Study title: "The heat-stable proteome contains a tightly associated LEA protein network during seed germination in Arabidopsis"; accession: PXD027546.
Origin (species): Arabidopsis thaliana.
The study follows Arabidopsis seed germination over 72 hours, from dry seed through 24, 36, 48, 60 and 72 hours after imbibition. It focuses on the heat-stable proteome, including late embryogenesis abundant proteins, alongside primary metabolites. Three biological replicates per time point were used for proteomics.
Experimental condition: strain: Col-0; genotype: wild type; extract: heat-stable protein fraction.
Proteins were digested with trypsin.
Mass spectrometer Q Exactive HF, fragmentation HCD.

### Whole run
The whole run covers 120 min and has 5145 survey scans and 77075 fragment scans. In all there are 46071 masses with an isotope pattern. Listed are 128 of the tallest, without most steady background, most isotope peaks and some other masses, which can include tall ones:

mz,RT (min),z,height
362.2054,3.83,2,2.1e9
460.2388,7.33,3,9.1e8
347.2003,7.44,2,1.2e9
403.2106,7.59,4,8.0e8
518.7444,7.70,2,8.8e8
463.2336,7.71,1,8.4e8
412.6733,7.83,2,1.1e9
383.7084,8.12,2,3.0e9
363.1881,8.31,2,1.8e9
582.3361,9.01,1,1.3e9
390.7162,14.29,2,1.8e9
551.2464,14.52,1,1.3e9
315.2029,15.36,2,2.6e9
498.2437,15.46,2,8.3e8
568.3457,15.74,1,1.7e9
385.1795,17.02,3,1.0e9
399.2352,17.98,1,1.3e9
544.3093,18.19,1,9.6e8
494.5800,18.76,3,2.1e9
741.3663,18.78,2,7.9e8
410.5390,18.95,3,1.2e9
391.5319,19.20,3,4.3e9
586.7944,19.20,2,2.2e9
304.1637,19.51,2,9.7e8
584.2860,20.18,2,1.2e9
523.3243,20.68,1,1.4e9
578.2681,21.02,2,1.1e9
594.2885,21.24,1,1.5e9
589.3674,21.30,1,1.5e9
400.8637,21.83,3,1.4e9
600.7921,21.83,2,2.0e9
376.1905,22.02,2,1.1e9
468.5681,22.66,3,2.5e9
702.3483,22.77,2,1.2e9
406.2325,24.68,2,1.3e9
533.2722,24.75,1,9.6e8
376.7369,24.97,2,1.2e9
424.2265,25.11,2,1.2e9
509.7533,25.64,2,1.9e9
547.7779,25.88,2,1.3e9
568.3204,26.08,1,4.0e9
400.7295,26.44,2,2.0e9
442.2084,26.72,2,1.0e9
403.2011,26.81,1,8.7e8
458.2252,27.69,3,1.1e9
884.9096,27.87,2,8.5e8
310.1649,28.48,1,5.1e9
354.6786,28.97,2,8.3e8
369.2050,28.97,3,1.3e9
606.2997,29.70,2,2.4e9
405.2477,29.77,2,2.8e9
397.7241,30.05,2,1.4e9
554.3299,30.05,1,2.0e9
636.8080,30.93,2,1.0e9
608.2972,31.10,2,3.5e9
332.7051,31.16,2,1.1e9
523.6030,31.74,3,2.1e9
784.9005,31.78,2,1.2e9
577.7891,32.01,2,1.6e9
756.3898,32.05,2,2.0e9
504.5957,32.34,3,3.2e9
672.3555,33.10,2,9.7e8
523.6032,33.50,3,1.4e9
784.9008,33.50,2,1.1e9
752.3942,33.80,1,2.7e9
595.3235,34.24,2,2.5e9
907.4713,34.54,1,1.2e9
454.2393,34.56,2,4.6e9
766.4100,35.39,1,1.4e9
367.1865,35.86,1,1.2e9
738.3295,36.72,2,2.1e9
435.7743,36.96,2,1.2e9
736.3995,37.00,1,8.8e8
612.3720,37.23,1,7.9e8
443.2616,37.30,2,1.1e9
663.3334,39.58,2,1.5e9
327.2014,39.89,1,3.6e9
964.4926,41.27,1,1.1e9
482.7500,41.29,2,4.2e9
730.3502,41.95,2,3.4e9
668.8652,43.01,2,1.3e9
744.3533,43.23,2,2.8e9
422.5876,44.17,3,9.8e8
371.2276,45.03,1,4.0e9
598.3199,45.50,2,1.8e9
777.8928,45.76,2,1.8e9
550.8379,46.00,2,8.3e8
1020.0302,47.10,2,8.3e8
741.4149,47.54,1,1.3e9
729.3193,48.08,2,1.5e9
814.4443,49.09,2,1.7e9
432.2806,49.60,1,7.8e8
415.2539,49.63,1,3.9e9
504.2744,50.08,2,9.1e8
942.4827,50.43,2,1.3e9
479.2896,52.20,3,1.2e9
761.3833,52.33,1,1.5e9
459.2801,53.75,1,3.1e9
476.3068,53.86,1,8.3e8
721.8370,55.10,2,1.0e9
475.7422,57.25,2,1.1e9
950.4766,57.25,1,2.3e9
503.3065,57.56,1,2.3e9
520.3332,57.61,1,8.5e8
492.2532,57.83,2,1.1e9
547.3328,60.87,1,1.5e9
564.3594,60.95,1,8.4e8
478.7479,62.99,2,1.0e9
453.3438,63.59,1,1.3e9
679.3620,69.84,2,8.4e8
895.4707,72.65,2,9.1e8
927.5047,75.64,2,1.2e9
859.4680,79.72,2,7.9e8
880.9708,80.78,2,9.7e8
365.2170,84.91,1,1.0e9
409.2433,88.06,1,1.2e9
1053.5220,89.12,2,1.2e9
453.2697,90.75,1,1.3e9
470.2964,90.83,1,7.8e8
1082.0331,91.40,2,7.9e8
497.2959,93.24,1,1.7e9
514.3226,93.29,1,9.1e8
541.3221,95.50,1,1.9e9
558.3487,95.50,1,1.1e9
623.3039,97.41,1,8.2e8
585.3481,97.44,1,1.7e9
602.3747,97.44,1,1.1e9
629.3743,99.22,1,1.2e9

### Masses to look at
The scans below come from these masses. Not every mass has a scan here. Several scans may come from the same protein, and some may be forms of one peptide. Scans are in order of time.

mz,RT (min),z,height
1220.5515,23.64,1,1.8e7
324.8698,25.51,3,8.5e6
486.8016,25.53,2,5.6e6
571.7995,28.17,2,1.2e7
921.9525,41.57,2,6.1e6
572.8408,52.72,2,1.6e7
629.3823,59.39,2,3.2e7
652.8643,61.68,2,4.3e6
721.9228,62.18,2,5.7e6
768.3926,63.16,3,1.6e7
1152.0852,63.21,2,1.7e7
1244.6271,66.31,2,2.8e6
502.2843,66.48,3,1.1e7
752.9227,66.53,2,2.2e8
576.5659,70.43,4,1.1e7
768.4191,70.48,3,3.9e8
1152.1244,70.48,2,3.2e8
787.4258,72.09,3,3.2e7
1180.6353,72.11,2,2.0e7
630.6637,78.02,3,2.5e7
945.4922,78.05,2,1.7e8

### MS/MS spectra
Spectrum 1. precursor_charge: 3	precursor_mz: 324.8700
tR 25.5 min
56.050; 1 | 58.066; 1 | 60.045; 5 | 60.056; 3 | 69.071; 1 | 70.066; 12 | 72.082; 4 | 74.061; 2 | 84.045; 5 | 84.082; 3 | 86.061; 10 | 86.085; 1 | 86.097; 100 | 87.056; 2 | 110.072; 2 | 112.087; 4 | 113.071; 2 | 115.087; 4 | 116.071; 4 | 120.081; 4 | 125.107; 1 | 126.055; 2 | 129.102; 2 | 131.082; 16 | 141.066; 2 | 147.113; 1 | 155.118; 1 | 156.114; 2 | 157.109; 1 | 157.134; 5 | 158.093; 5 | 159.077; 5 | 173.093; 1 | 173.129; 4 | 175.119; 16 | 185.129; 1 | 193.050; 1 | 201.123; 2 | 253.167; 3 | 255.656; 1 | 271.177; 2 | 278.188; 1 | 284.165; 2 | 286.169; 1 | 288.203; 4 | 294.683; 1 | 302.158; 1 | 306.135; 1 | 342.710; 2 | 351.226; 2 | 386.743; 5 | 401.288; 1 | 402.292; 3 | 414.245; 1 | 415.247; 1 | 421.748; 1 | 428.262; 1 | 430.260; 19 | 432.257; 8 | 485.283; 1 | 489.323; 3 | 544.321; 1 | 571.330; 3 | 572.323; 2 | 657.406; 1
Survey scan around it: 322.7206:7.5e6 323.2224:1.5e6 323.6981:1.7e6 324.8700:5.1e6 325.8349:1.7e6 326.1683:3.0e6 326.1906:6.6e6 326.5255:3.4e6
What each peak is: 86.097 Imm-L/I, 430.260 y8^2, 175.119 y1, 131.082 int. SA-CO, 432.257 y4, 386.743 y7^2, 157.134 int. AL-CO, 60.045 Imm-S, 159.077 int. SA, 158.093 y1-NH3, 173.129 a2, 112.087 Imm-R-NH3, 288.203 y2, 571.330 y5-NH3, 271.177 b5^2, 342.710 y6-NH3^2, 141.066 int. SA-H2O, 201.123 b2, 351.226 y6^2, 421.748 y8-NH3^2, 294.683 y5^2, 286.169 y5-NH3^2, 428.262 int. SALR, 157.109 y1-H2O, 414.245 y4-H2O, 185.129 int. AL
Putative peptide: LSALRGSIR
Confidence in the match: very high
From: 12S seed storage protein CRA1 (CRA1, P15455) (or a close relative)

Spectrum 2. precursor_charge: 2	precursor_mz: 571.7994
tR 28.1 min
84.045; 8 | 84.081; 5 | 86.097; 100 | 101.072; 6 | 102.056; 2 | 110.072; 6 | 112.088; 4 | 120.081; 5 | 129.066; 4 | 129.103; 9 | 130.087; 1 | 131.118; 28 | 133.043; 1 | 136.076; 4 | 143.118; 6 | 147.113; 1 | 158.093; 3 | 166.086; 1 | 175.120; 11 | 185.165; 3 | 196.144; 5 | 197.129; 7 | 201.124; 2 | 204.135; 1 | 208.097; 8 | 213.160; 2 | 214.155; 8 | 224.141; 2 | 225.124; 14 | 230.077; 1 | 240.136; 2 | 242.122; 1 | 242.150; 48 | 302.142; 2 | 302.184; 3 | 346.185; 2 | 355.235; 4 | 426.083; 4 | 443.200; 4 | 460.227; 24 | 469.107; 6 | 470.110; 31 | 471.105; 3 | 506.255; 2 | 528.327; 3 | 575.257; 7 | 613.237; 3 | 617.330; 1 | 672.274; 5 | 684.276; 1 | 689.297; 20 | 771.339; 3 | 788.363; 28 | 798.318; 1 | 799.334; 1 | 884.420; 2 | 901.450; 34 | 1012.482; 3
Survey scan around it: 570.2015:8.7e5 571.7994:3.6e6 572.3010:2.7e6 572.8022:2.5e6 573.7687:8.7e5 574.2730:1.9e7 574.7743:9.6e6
What each peak is: 86.097 Imm-L/I, 242.150 b2, 901.450 y8, 788.363 y7, 460.227 y4, 689.297 y6, 225.124 b2-NH3, 175.120 y1, 214.155 a2, 84.045 Imm-Q-NH3, 575.257 y5, 101.072 Imm-Q, 672.274 y6-NH3, 355.235 b3, 443.200 y4-NH3, 112.088 Imm-R-NH3, 1012.482 y9-NH3, 158.093 y1-NH3, 185.165 int. IV-CO, 771.339 y7-NH3, 884.420 y8-NH3, 224.141 b2-H2O, 213.160 int. IV, 506.255 y9-H2O^2, 346.185 y3, 230.077 int. ND
Putative peptide: IQIVNDNGNR
Confidence in the match: very high
From: 12S seed storage protein CRA1 (CRA1, P15455)

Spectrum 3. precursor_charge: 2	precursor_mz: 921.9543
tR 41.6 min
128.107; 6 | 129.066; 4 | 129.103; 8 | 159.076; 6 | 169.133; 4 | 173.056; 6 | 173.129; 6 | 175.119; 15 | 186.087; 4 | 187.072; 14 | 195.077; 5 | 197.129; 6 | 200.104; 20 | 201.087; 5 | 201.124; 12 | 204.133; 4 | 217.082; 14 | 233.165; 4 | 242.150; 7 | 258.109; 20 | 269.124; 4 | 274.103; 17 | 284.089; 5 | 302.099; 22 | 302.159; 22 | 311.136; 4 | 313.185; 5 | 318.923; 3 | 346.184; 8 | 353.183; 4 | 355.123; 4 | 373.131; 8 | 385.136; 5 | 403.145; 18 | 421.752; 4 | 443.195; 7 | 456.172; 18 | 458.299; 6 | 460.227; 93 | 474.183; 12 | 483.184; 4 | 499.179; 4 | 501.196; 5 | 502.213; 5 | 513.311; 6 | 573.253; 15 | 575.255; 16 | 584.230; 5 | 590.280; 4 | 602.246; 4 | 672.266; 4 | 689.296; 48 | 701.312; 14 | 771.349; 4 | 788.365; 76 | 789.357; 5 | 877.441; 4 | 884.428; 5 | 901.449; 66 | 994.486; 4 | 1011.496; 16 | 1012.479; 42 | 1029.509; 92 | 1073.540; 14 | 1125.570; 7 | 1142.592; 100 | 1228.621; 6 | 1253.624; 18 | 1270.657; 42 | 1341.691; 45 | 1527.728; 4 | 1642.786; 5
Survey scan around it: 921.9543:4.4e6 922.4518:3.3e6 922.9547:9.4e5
Against scan 2, this peptide measures about 700.31 Da heavier. The peaks in common include that scan's y1, y3, y4, y5, y6, y7 and y8.
What each peak is: 1142.592 y10, 460.227 y4, 1029.509 y9, 788.365 y7, 901.449 y8, 689.296 y6, 1341.691 y12, 1270.657 y11, 1012.479 y9-NH3, 302.099 int. DGE, 200.104 int. AQ, 258.109 int. GEA, 403.145 int. TDGE, 1253.624 y11-NH3, 274.103 int. TDG, 575.255 y5, 1011.496 y9-H2O, 175.119 y1, 573.253 b6, 187.072 int. GE, 217.082 int. TD, 701.312 b7, 201.124 b2, 346.184 y3, 1125.570 y10-NH3, 242.150 int. QI, 159.076 int. GE-CO, 173.129 a2, 173.056 int. DG, 313.185 int. AQI, 284.089 int. DGE-H2O, 502.213 b5, 884.428 y8-NH3, 1642.786 y15, 201.087 int. EA, 672.266 y6-NH3
Putative peptide: VTDGEAQIQIVNDNGNR
Confidence in the match: very high
From: 12S seed storage protein CRA1 (CRA1, P15455)

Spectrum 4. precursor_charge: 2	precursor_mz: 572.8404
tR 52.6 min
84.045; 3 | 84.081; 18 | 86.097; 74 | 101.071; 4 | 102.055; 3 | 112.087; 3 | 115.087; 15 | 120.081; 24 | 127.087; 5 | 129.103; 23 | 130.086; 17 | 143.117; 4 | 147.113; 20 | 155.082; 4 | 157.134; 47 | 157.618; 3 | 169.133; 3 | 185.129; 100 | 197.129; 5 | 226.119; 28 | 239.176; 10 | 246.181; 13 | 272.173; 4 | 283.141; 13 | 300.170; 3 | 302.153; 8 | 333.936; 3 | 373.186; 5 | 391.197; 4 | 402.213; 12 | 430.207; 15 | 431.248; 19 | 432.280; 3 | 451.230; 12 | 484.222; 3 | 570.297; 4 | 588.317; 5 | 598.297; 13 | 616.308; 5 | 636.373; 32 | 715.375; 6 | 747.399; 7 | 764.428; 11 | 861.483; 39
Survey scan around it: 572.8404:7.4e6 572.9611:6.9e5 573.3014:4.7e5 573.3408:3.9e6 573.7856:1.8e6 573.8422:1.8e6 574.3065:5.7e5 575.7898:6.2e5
What each peak is: 185.129 b2, 86.097 Imm-L/I, 157.134 a2, 861.483 y8, 636.373 y6, 226.119 int. PQ, 120.081 Imm-F, 129.103 y1-H2O, 147.113 y1, 431.248 y8^2, 84.081 Imm-K-NH3, 130.086 y1-NH3, 430.207 int. PQGF, 246.181 y2, 283.141 int. PQG, 764.428 y7, 747.399 y7-NH3, 616.308 int. PQGFSV, 197.129 int. VP, 101.071 Imm-Q, 391.197 int. GFSV, 432.280 y4, 84.045 Imm-Q-NH3, 169.133 int. VP-CO
Putative peptide: IAVPQGFSVVK
Confidence in the match: very high
From: 12S seed storage protein CRA1 (CRA1, P15455)

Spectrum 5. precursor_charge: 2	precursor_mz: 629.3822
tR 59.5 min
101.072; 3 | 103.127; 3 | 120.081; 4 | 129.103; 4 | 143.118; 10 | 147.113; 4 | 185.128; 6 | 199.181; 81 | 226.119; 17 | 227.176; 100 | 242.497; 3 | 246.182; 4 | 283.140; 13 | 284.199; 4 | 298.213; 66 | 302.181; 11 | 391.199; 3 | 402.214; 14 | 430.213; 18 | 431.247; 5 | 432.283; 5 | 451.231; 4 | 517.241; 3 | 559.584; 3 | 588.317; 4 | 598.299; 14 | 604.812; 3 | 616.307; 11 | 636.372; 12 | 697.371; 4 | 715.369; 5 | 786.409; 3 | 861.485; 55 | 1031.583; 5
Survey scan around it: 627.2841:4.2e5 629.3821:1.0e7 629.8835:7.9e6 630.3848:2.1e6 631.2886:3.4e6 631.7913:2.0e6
Compared with scan 4, the neutral mass is about 113.08 Da heavier. Recurring here: scan 4's y1, y2, y4, y6, y8 and y8^2. Shifted by that mass: scan 4's b2 to 298.213 (b3 here).
What each peak is: 227.176 b2, 199.181 a2, 298.213 b3, 861.485 y8, 226.119 int. PQ, 283.140 int. PQG, 636.372 y6, 616.307 int. PQGFSV, 185.128 int. IA, 432.283 y4, 1031.583 y10, 431.247 y8^2, 147.113 y1, 284.199 int. IAV, 246.182 y2, 129.103 y1-H2O, 120.081 Imm-F, 517.241 int. PQGFS, 101.072 Imm-Q, 391.199 int. GFSV
Putative peptide: LIAVPQGFSVVK
Confidence in the match: very high
From: 12S seed storage protein CRA1 (CRA1, P15455)

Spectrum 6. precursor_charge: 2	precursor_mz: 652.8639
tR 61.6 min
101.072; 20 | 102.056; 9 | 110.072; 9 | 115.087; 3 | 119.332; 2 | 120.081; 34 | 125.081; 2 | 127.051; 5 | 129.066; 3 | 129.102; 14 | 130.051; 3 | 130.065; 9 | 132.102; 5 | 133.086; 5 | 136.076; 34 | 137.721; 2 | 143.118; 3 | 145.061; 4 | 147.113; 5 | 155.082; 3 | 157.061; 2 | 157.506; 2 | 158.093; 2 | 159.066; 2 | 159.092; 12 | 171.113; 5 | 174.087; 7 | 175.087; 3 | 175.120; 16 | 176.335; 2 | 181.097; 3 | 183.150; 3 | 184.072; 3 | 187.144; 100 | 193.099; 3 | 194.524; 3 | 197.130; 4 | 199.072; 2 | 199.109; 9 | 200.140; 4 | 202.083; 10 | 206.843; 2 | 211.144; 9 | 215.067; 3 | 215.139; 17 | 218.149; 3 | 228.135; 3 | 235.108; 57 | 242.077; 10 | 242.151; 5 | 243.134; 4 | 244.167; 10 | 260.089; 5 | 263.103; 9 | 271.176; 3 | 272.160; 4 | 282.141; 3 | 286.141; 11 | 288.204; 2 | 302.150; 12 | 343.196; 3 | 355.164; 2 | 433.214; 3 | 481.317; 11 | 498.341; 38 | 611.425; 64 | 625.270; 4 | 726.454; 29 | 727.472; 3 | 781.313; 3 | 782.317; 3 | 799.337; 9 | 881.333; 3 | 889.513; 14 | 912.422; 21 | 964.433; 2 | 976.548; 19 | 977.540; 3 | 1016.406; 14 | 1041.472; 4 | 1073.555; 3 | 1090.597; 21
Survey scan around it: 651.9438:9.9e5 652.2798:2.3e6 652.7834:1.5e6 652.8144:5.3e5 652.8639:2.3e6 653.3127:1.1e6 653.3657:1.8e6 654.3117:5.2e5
What each peak is: 187.144 a2, 611.425 y5, 498.341 y4, 136.076 Imm-Y, 726.454 y6, 1090.597 y9, 976.548 y8, 215.139 b2, 175.120 y1, 889.513 y7, 481.317 y4-NH3, 202.083 int. NS, 211.144 int. LP, 174.087 int. NS-CO, 200.140 int. LN-CO, 197.130 b2-H2O, 1073.555 y9-NH3, 228.135 int. LN, 183.150 int. LP-CO, 271.176 y2-NH3, 184.072 int. NS-H2O, 158.093 y1-NH3, 288.204 y2
Putative peptide: TLNSYDLPILR
Confidence in the match: very high
From: 12S seed storage protein CRA1 (CRA1, P15455)

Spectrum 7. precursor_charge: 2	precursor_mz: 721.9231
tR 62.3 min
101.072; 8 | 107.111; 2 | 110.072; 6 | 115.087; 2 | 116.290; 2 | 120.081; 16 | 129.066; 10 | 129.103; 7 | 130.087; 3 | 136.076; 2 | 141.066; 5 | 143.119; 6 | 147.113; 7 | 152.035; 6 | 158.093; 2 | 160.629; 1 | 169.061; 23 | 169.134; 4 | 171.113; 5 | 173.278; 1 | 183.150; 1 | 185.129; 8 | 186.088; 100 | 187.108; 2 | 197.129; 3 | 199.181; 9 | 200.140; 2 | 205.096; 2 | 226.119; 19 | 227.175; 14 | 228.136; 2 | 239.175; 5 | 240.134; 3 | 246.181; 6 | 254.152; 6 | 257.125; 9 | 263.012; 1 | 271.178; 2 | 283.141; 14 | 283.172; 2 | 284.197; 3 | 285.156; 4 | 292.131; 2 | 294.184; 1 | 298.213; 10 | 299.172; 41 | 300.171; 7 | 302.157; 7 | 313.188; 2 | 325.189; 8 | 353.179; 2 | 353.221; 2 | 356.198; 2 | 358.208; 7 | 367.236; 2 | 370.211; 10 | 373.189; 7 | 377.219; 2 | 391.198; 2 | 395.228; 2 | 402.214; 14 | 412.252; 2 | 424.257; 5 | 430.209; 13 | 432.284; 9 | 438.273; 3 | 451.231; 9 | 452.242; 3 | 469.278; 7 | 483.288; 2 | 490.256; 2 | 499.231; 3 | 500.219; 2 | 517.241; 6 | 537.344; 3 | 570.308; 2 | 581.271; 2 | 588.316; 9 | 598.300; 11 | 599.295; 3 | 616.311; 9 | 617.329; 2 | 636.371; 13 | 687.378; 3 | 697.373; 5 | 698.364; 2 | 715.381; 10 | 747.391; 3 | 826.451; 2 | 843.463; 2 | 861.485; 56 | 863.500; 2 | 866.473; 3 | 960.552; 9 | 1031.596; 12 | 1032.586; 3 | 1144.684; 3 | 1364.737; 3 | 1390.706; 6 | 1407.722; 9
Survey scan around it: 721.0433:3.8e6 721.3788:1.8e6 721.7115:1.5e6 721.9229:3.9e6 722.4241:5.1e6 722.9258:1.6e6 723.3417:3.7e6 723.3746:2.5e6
Relative to scan 5, the neutral mass is about 185.08 Da heavier. The peaks in common include scan 5's y1, y2, y4, y6, y8 and y10. Moved by the same mass: scan 5's b2 to 412.252 (b4 here), b3 to 483.288 (b5 here).
What each peak is: 186.088 b2, 861.485 y8, 299.172 b3, 169.061 b2-NH3, 226.119 int. PQ, 120.081 Imm-F, 283.141 int. PQG, 227.175 int. LI, 430.209 int. PQGF, 636.371 y6, 1031.596 y10, 298.213 int. LIA, 199.181 int. LI-CO, 432.284 y4, 960.552 y9, 616.311 int. PQGFSV, 101.072 Imm-Q, 325.189 int. VPQ, 185.129 int. IA, 129.103 y1-H2O, 147.113 y1, 246.181 y2, 143.119 int. AV-CO, 517.241 int. PQGFS, 171.113 int. AV, 169.134 int. VP-CO, 197.129 int. VP, 1144.684 y11, 284.197 int. IAV, 130.087 y1-NH3, 158.093 a2, 843.463 y8-H2O, 187.108 int. SV, 412.252 b4, 271.178 a3, 483.288 b5, 292.131 int. GFS, 391.198 int. GFSV, 205.096 int. GF, 395.228 b4-NH3
Putative peptide: GQLIAVPQGFSVVK
Confidence in the match: very high
From: 12S seed storage protein CRA1 (CRA1, P15455)

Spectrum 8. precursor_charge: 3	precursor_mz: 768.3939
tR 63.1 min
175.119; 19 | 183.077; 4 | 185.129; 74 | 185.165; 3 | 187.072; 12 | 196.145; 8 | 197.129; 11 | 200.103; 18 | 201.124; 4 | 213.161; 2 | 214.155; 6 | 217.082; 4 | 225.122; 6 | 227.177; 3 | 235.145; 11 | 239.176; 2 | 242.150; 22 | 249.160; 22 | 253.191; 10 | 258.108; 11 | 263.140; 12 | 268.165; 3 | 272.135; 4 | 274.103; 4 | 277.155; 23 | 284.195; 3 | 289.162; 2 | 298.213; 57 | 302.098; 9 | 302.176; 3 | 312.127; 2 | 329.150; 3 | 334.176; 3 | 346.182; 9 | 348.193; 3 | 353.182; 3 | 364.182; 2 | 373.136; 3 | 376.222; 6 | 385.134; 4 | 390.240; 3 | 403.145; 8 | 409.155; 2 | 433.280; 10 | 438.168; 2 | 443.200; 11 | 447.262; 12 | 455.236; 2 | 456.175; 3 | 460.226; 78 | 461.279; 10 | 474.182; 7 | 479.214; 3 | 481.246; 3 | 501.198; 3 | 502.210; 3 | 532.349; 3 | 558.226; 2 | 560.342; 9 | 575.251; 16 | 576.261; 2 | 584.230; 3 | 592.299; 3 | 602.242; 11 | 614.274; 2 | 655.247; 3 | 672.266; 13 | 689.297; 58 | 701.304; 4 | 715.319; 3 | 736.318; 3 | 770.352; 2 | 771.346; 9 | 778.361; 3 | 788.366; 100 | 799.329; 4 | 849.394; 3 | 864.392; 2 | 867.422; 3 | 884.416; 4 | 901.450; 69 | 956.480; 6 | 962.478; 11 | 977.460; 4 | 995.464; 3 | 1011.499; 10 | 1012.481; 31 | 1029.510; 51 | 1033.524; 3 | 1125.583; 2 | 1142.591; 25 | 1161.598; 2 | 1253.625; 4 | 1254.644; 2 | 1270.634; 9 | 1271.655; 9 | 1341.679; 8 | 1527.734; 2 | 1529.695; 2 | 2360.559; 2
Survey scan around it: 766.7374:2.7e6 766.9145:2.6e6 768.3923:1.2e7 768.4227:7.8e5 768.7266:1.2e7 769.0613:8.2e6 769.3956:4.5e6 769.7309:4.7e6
Against scan 3, the neutral mass is about 460.27 Da heavier. The peaks in common include that scan's y5, y6, y7, y8, y9, y10, y11 and y12. Shifted by that mass: that scan's b5 to 962.478 (b9 here), b6 to 1033.524 (b10 here), b7 to 1161.598 (b11 here).
What each peak is: 788.366 y7, 460.226 y4, 185.129 b2, 901.450 y8, 689.297 y6, 298.213 b3, 1029.510 y9, 1012.481 y9-NH3, 1142.591 y10, 277.155 int. LY, 249.160 int. LY-CO, 242.150 int. QI, 175.119 y1, 200.103 int. AQ, 575.251 y5, 672.266 y6-NH3, 263.140 int. YV, 187.072 int. GE, 235.145 int. YV-CO, 962.478 b9, 258.108 int. GEA, 443.200 y4-NH3, 461.279 b4, 1011.499 y9-H2O, 433.280 a4, 346.182 y3, 771.346 y7-NH3, 302.098 int. DGE, 560.342 b5, 1270.634 y11, 1341.679 y12, 403.145 int. TDGE, 214.155 int. QI-CO, 376.222 int. LYV, 217.082 int. TD, 201.124 int. VT, 274.103 int. TDG, 884.416 y8-NH3, 272.135 y2-NH3, 1253.625 y11-NH3, 479.214 int. YVTD, 532.349 a5, 1033.524 b10, 227.177 int. IL, 185.165 int. IV-CO, 390.240 int. ILY, 373.136 int. DGEA, 1161.598 b11, 213.161 int. IV, 1527.734 y14, 558.226 y5-NH3, 1125.583 y10-NH3, 770.352 y7-H2O, 289.162 y2
Putative peptide: AILYVTDGEAQIQIVNDNGNR
Confidence in the match: very high
From: 12S seed storage protein CRA1 (CRA1, P15455)

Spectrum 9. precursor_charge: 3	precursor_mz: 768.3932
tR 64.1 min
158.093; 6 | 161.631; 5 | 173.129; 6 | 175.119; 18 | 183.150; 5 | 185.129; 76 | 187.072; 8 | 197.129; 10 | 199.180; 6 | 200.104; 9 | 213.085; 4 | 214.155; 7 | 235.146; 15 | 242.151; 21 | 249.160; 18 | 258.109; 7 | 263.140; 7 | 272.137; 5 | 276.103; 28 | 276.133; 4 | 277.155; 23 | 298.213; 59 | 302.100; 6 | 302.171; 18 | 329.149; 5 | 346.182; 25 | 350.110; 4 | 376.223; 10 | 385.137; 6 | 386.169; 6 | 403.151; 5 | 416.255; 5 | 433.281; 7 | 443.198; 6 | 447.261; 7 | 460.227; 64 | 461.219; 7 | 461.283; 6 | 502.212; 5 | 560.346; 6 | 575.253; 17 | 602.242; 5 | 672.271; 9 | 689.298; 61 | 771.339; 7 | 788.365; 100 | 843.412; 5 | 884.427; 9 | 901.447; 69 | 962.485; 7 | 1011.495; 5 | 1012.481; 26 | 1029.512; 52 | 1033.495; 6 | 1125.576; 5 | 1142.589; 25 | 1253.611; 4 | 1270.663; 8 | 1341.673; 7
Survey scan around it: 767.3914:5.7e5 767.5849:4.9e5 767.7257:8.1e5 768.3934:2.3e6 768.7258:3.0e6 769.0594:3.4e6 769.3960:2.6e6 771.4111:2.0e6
The same precursor as scan 8. The peaks in common include that scan's y3, y4, y5, y6, y7, y8, y9 and y10.
What each peak is: 788.365 y7, 185.129 b2, 901.447 y8, 460.227 y4, 689.298 y6, 298.213 b3, 1029.512 y9, 1012.481 y9-NH3, 346.182 y3, 1142.589 y10, 277.155 int. LY, 242.151 int. QI, 249.160 int. LY-CO, 175.119 y1, 575.253 y5, 235.146 int. YV-CO, 376.223 int. LYV, 200.104 int. AQ, 672.271 y6-NH3, 884.427 y8-NH3, 1270.663 y11, 187.072 int. GE, 214.155 int. QI-CO, 962.485 b9, 263.140 int. YV, 771.339 y7-NH3, 258.109 int. GEA, 386.169 y7-NH3^2, 560.346 b5, 443.198 y4-NH3, 302.100 int. DGE, 158.093 y1-NH3, 1011.495 y9-H2O, 272.137 y2-NH3, 1125.576 y10-NH3
Putative peptide: AILYVTDGEAQIQIVNDNGNR
Confidence in the match: very high
From: 12S seed storage protein CRA1 (CRA1, P15455)

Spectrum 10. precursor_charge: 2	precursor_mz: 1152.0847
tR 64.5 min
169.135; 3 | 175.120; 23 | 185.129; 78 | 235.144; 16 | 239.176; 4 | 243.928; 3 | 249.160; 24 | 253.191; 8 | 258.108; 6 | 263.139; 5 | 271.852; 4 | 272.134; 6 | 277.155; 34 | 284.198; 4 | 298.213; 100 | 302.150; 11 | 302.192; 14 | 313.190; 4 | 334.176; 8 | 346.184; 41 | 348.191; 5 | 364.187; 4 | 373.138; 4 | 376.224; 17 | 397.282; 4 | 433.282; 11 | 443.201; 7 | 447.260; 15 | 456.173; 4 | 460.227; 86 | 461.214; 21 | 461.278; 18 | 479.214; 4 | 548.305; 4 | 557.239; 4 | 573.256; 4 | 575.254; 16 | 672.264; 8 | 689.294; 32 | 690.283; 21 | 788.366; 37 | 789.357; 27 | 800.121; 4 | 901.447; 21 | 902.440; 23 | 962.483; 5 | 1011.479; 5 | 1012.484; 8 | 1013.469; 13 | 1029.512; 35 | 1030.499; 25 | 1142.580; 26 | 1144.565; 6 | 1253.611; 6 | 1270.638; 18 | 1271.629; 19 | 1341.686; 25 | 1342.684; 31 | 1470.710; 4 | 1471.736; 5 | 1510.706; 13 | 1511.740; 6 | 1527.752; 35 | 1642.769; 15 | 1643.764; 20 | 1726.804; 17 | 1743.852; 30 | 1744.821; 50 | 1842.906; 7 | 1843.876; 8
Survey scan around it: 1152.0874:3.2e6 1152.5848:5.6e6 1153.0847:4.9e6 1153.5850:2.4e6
Same neutral mass as scan 9, in a different charge state and at about the same time. Shared peaks include that scan's y4, y5, y6, y7, y8, y9, y10 and y11.
What each peak is: 298.213 b3, 460.227 y4, 185.129 b2, 346.184 y3, 788.366 y7, 1527.752 y14, 1029.512 y9, 277.155 int. LY, 689.294 y6, 1342.684 y12 13C, 1743.852 y16, 1142.580 y10, 1341.686 y12, 249.160 int. LY-CO, 175.120 y1, 901.447 y8, 1643.764 y15 13C, 1270.638 y11, 461.278 b4, 376.224 int. LYV, 1726.804 y16-NH3, 575.254 y5, 235.144 int. YV-CO, 1642.769 y15, 1510.706 y14-NH3, 433.282 a4, 672.264 y6-NH3, 1012.484 y9-NH3, 1842.906 y17, 443.201 y4-NH3, 258.108 int. GEA, 272.134 y2-NH3, 1253.611 y11-NH3, 1144.565 b11-NH3, 263.139 int. YV, 1011.479 y9-H2O, 962.483 b9, 1470.710 y13, 364.187 int. YVT, 373.138 int. DGEA, 479.214 int. YVTD, 557.239 y5-H2O
Putative peptide: AILYVTDGEAQIQIVNDNGNR
Confidence in the match: very high
From: 12S seed storage protein CRA1 (CRA1, P15455)

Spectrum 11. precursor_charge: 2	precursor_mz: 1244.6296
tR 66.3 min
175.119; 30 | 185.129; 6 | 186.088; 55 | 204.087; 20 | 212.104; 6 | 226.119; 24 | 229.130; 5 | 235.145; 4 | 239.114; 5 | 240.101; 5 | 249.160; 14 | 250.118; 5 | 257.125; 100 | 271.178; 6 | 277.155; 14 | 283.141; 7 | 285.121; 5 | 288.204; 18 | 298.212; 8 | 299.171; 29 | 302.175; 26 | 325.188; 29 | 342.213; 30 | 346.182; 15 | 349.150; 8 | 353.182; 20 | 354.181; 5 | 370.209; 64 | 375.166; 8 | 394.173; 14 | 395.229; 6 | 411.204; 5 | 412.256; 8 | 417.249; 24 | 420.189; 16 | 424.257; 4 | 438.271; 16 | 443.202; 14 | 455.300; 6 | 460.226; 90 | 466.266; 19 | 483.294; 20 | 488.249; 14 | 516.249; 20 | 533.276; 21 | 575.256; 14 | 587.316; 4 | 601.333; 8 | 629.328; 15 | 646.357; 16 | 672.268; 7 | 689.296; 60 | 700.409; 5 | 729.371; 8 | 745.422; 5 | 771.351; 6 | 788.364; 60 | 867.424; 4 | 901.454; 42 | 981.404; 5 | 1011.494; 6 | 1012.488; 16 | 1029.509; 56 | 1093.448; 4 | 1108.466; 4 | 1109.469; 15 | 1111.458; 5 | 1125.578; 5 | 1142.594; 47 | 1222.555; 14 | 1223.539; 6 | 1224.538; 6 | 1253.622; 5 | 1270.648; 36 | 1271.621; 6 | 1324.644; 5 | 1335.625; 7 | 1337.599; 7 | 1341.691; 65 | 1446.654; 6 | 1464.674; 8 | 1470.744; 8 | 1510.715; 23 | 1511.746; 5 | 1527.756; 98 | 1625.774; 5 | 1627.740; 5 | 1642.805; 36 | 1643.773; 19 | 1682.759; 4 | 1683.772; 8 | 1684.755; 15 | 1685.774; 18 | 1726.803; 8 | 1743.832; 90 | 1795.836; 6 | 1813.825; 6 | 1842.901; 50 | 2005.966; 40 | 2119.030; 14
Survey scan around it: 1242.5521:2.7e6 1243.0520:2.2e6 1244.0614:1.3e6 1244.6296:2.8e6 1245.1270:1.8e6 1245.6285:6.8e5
Compared with scan 8, the neutral mass is about 185.08 Da heavier. Shared peaks include that scan's y6, y7, y8, y9, y10, y11, y12 and y14. Moved by the same mass: scan 8's b2 to 370.209 (b4 here), b3 to 483.294 (b5 here), b4 to 646.357 (b6 here), b5 to 745.422 (b7 here).
What each peak is: 257.125 b3, 1527.756 y14, 460.226 y4, 1743.832 y16, 1341.691 y12, 370.209 b4, 689.296 y6, 788.364 y7, 1029.509 y9, 186.088 b2, 1842.901 y17, 1142.594 y10, 901.454 y8, 2005.966 y18, 1642.805 y15, 1270.648 y11, 342.213 a4, 175.119 y1, 299.171 int. NAI, 1510.715 y14-NH3, 353.182 b4-NH3, 483.294 b5, 466.266 b5-NH3, 646.357 b6, 1012.488 y9-NH3, 629.328 b6-NH3, 346.182 y3, 443.202 y4-NH3, 575.256 y5, 277.155 int. LY, 249.160 int. LY-CO, 2119.030 y19, 298.212 int. AIL, 1726.803 y16-NH3, 1470.744 y13, 412.256 int. NAIL, 672.268 y6-NH3, 185.129 int. AI, 455.300 a5, 1011.494 y9-H2O, 771.351 y7-NH3, 1625.774 y15-NH3, 240.101 b3-NH3, 1253.622 y11-NH3, 239.114 b3-H2O, 229.130 a3, 1125.578 y10-NH3, 745.422 b7
Putative peptide: ANAILYVTDGEAQIQIVNDNGNR
Confidence in the match: very high
From: 12S seed storage protein CRA1 (CRA1, P15455)

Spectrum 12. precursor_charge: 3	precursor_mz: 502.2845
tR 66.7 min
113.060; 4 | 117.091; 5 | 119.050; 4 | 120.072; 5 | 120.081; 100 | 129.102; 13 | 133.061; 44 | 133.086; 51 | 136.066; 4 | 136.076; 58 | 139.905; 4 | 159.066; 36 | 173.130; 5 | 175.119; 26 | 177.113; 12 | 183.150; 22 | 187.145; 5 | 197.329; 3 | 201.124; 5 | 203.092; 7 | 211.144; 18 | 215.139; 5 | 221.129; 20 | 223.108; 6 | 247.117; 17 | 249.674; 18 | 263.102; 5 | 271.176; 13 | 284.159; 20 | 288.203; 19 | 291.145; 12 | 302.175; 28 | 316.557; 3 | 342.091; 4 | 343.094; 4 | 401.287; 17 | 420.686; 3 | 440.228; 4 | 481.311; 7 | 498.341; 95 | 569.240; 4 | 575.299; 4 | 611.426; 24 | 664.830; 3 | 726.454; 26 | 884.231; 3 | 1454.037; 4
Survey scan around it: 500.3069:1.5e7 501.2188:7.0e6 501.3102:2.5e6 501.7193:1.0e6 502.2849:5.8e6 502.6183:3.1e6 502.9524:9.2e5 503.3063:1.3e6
Against scan 6, this peptide measures about 200.12 Da heavier. Shared peaks include scan 6's y1, y2, y4, y5 and y6.
What each peak is: 498.341 y4, 136.076 Imm-Y, 302.175 b3, 175.119 y1, 726.454 y6, 611.426 y5, 183.150 int. LP-CO, 284.159 b3-H2O, 288.203 y2, 211.144 int. LP, 249.674 y4^2, 401.287 y3, 271.176 y2-NH3, 481.311 y4-NH3, 187.145 int. TL-CO, 173.130 a2, 215.139 int. TL, 201.124 b2
Putative peptide: ISTLNSYDLPILR
Confidence in the match: very high
From: 12S seed storage protein CRA1 (CRA1, P15455)

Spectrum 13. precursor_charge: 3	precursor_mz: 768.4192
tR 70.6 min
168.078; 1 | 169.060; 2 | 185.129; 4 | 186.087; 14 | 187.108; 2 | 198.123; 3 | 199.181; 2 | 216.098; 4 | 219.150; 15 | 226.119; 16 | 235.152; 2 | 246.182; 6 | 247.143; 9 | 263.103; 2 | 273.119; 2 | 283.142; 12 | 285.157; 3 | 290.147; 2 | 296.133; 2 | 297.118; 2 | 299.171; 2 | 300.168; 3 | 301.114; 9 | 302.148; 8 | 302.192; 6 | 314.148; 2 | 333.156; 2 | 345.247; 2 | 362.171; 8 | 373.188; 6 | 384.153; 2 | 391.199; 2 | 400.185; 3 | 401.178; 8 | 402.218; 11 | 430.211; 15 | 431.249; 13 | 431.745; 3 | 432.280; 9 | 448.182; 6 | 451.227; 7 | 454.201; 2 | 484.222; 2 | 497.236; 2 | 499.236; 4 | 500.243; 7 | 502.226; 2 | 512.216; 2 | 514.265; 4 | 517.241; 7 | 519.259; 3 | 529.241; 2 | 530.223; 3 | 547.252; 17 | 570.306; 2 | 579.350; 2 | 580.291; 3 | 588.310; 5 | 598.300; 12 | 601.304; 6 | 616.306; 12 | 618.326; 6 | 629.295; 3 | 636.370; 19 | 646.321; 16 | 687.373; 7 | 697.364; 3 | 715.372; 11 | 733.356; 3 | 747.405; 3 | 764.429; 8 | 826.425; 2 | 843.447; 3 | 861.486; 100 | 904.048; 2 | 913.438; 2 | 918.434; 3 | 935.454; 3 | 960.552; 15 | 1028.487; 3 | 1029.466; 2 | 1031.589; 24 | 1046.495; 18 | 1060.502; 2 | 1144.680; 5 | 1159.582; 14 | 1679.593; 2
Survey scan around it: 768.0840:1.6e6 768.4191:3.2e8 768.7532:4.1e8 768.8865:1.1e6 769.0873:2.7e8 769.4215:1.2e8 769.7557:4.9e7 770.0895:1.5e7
Compared with scan 7, the neutral mass is about 860.40 Da heavier. Shared peaks include scan 7's y2, y4, y6, y8, y9, y10 and y11. Moved by the same mass: that scan's b2 to 1046.495 (b10 here), b3 to 1159.582 (b11 here).
What each peak is: 861.486 y8, 1031.589 y10, 636.370 y6, 1046.495 b10, 547.252 b5, 646.321 b6, 226.119 int. PQ, 430.211 int. PQGF, 219.150 a2, 960.552 y9, 1159.582 b11, 186.087 int. GQ, 431.249 y8^2, 616.306 int. PQGFSV, 283.142 int. PQG, 301.114 int. DGQ, 432.280 y4, 247.143 b2, 764.429 y7, 362.171 b3, 401.178 b4-H2O, 517.241 int. PQGFS, 448.182 int. FDGQ, 246.182 y2, 618.326 a6, 1144.680 y11, 185.129 int. IA, 216.098 int. SQ, 747.405 y7-NH3, 1028.487 b10-H2O, 629.295 b6-NH3, 400.185 int. DGQV, 530.223 b5-NH3, 918.434 b9, 285.157 int. GQV, 733.356 b7, 519.259 a5, 198.123 int. PQ-CO, 529.241 b5-H2O, 299.171 int. GQL, 391.199 int. GFSV, 1029.466 b10-NH3, 314.148 int. QGQ, 579.350 y5, 333.156 int. QGF, 187.108 int. VS, 263.103 int. FD, 273.119 int. SQG, 345.247 y3
Putative peptide: VFDGQVSQGQLIAVPQGFSVVK
Confidence in the match: very high
From: 12S seed storage protein CRA1 (CRA1, P15455)

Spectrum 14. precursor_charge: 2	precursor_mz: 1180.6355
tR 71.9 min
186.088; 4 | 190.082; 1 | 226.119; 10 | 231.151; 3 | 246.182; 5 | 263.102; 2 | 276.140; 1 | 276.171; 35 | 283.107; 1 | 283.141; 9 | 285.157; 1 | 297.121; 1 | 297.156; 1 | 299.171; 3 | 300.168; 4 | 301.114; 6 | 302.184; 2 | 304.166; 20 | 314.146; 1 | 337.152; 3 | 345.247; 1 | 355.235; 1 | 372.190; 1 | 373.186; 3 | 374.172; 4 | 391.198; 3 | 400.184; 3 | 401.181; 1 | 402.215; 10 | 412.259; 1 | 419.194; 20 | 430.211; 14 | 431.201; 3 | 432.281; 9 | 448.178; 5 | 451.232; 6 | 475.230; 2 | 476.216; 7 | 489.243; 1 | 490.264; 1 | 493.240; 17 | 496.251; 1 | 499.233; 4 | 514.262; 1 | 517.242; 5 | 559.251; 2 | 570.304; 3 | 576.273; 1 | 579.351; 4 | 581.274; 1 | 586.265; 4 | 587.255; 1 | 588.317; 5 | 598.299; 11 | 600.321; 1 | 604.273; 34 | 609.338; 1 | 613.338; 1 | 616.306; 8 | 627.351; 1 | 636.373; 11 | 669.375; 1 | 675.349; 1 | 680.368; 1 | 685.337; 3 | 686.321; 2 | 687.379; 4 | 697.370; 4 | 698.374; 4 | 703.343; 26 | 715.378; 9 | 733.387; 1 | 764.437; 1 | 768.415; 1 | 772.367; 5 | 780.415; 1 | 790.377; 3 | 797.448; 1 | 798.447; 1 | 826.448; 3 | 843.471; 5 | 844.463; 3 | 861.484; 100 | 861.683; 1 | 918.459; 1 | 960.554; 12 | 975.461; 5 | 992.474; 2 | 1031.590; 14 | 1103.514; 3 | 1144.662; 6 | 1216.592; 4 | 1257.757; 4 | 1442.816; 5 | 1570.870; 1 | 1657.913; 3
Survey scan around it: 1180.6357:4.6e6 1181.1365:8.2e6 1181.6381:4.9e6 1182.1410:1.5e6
Against scan 13, the neutral mass is about 57.02 Da heavier. Shared peaks include that scan's y3, y4, y5, y6, y7, y8, y9 and y10. Shifted by that mass: scan 13's b2 to 304.166, b3 to 419.194, b5 to 604.273, b6 to 703.343, b7 to 790.377.
What each peak is: 861.484 y8, 276.171 a2, 604.273 b5, 703.343 b6, 304.166 b2, 419.194 b3, 1031.590 y10, 430.211 int. PQGF, 960.554 y9, 636.373 y6, 226.119 int. PQ, 432.281 y4, 283.141 int. PQG, 616.306 int. PQGFSV, 476.216 b4, 301.114 int. DGQ, 517.242 int. PQGFS, 843.471 y8-H2O, 975.461 b9, 772.367 b7-H2O, 246.182 y2, 579.351 y5, 586.265 b5-H2O, 1257.757 y12, 186.088 int. GQ, 1216.592 b11, 685.337 b6-H2O, 400.184 int. DGQV, 790.377 b7, 299.171 int. GQL, 844.463 y8-NH3, 391.198 a3, 1103.514 b10, 686.321 b6-NH3, 263.102 int. FD, 401.181 b3-H2O, 675.349 a6, 314.146 int. QGQ, 345.247 y3, 355.235 int. QLI, 285.157 int. GQV, 412.259 int. GQLI, 372.190 int. GQVS, 764.437 y7
Putative peptide: [Carbamidomethyl]-VFDGQVSQGQLIAVPQGFSVVK
Confidence in the match: moderate
From: 12S seed storage protein CRA1 (CRA1, P15455), if the peptide is right

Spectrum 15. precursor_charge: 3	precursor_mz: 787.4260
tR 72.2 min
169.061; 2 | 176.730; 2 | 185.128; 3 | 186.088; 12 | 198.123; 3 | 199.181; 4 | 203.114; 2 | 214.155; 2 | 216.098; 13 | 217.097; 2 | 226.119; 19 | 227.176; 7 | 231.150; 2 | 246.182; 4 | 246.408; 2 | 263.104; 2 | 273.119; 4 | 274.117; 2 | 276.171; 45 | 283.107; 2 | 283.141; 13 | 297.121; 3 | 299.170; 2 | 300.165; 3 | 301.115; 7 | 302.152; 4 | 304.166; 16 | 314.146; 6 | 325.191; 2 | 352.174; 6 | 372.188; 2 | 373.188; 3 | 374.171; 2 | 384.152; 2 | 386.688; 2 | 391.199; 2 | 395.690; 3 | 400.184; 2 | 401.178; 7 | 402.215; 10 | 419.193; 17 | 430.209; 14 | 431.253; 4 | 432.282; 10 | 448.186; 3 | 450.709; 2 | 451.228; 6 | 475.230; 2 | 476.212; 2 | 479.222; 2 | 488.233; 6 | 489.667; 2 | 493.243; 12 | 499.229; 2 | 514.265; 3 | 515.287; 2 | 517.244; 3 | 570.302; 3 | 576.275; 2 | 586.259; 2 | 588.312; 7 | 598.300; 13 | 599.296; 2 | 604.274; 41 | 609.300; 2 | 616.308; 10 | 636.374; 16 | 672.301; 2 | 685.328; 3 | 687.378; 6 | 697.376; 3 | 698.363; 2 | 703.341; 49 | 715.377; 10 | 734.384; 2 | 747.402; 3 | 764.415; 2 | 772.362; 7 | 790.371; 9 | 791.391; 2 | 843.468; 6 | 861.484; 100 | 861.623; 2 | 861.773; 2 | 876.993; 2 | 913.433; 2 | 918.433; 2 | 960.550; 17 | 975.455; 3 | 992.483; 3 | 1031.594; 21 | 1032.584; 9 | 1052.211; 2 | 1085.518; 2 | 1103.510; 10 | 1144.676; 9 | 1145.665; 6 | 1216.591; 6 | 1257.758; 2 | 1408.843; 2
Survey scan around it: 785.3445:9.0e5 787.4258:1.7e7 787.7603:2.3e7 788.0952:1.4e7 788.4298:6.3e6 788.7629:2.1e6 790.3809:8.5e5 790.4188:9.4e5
Against scan 13, the neutral mass is about 57.02 Da heavier. Shared peaks include that scan's y2, y4, y6, y8, y9, y10 and y11. Moved by the same mass: that scan's b2 to 304.166, b3 to 419.193, b5 to 604.274, b6 to 703.341, b7 to 790.371.
What each peak is: 861.484 y8, 703.341 b6, 276.171 a2, 604.274 b5, 1031.594 y10, 226.119 int. PQ, 419.193 b3, 960.550 y9, 304.166 b2, 636.374 y6, 430.209 int. PQGF, 216.098 int. SQ, 283.141 int. PQG, 186.088 int. GQ, 1103.510 b10, 432.282 y4, 616.308 int. PQGFSV, 1144.676 y11, 790.371 b7, 772.362 b7-H2O, 301.115 int. DGQ, 227.176 int. LI, 401.178 b3-H2O, 843.468 y8-H2O, 1216.591 b11, 314.146 int. QGQ, 246.182 y2, 273.119 int. SQG, 199.181 int. LI-CO, 975.455 b9, 517.244 int. PQGFS, 747.402 y7-NH3, 185.128 int. IA, 685.328 b6-H2O, 198.123 int. PQ-CO, 448.186 int. FDGQ, 476.212 b4, 400.184 int. DGQV, 299.170 int. GQL, 576.275 a5, 1257.758 y12, 391.199 a3, 918.433 b8, 372.188 int. GQVS, 263.104 int. FD, 586.259 b5-H2O
Putative peptide: [Carbamidomethyl]-VFDGQVSQGQLIAVPQGFSVVK
Confidence in the match: moderate
From: 12S seed storage protein CRA1 (CRA1, P15455), if the peptide is right

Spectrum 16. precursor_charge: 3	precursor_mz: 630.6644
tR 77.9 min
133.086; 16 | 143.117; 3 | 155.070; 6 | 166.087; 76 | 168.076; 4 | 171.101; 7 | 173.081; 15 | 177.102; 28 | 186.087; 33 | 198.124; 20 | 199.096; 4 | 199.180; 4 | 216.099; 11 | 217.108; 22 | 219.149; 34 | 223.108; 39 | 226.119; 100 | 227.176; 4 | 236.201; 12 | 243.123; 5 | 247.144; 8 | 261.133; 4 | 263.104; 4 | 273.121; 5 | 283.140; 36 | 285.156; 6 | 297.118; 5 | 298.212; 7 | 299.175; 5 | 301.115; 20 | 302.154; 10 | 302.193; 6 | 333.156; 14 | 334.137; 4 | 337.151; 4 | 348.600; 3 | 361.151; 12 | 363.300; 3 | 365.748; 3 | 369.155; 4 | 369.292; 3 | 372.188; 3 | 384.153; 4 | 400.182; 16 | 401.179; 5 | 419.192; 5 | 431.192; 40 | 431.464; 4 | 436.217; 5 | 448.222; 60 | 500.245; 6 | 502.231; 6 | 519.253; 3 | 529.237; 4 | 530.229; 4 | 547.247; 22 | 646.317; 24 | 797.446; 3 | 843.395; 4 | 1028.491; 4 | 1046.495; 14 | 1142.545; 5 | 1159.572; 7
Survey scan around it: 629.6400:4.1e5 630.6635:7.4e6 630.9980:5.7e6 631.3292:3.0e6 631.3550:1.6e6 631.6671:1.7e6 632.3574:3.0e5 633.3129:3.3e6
Relative to scan 13, this peptide measures about 413.26 Da lighter. The peaks in common include that scan's b2, b5, b6, b10 and b11. Shifted by that mass: that scan's y5 to 166.087 (y1 here), y6 to 223.108 (y2 here), y8 to 448.222 (y4 here).
What each peak is: 226.119 int. PQ, 166.087 y1, 448.222 y4, 431.192 y4-NH3, 223.108 y2, 283.140 int. PQG, 219.149 a2, 186.087 int. GQ, 646.317 b6, 547.247 b5, 301.115 int. DGQ, 198.124 int. PQ-CO, 400.182 int. DGQV, 1046.495 b10, 333.156 y3-H2O, 216.099 int. SQ, 247.144 b2, 1159.572 b11, 298.212 int. LIA, 285.156 int. GQV, 273.121 int. SQG, 419.192 b4, 401.179 b4-H2O, 1142.545 b11-NH3, 199.180 int. LI-CO, 1028.491 b10-H2O, 529.237 b5-H2O, 227.176 int. LI, 843.395 b8-H2O, 263.104 int. FD, 334.137 y3-NH3, 530.229 b5-NH3, 519.253 a5, 372.188 int. GQVS
Putative peptide: VFDGQVSQGQLIAVPQGF
Confidence in the match: very high
From: 12S seed storage protein CRA1 (CRA1, P15455)

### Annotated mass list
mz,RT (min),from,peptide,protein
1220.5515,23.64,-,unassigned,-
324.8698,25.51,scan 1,LSALRGSIR,CRA1 (or a close relative)
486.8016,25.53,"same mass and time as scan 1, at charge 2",LSALRGSIR,CRA1 (or a close relative)
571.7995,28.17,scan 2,IQIVNDNGNR,CRA1
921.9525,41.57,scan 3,VTDGEAQIQIVNDNGNR,CRA1
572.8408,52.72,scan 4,IAVPQGFSVVK,CRA1
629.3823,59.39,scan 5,LIAVPQGFSVVK,CRA1
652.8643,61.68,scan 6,TLNSYDLPILR,CRA1
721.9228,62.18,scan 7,GQLIAVPQGFSVVK,CRA1
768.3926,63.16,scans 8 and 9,AILYVTDGEAQIQIVNDNGNR,CRA1
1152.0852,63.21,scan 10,AILYVTDGEAQIQIVNDNGNR,CRA1
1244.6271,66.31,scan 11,ANAILYVTDGEAQIQIVNDNGNR,CRA1
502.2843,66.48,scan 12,ISTLNSYDLPILR,CRA1
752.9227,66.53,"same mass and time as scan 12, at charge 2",ISTLNSYDLPILR,CRA1
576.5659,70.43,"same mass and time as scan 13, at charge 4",VFDGQVSQGQLIAVPQGFSVVK,CRA1
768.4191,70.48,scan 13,VFDGQVSQGQLIAVPQGFSVVK,CRA1
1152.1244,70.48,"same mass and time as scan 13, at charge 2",VFDGQVSQGQLIAVPQGFSVVK,CRA1
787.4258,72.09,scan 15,[Carbamidomethyl]-VFDGQVSQGQLIAVPQGFSVVK (uncertain),"CRA1, if the peptide is right"
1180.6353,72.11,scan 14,[Carbamidomethyl]-VFDGQVSQGQLIAVPQGFSVVK (uncertain),"CRA1, if the peptide is right"
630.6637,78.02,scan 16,VFDGQVSQGQLIAVPQGF,CRA1
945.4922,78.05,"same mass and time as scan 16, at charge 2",VFDGQVSQGQLIAVPQGF,CRA1

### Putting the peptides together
- Scans 1, 2, 3, 4, 5, 6, 7, 8, 9, 10, 11, 12, 13 and 16: 12 peptides of 12S seed storage protein CRA1 (CRA1, P15455). These scans cover residues 313-325, 329-337 and 350-394 of its 472 residues. 1 of the peptides could also come from a close relative. Scans 14 and 15 may belong here too.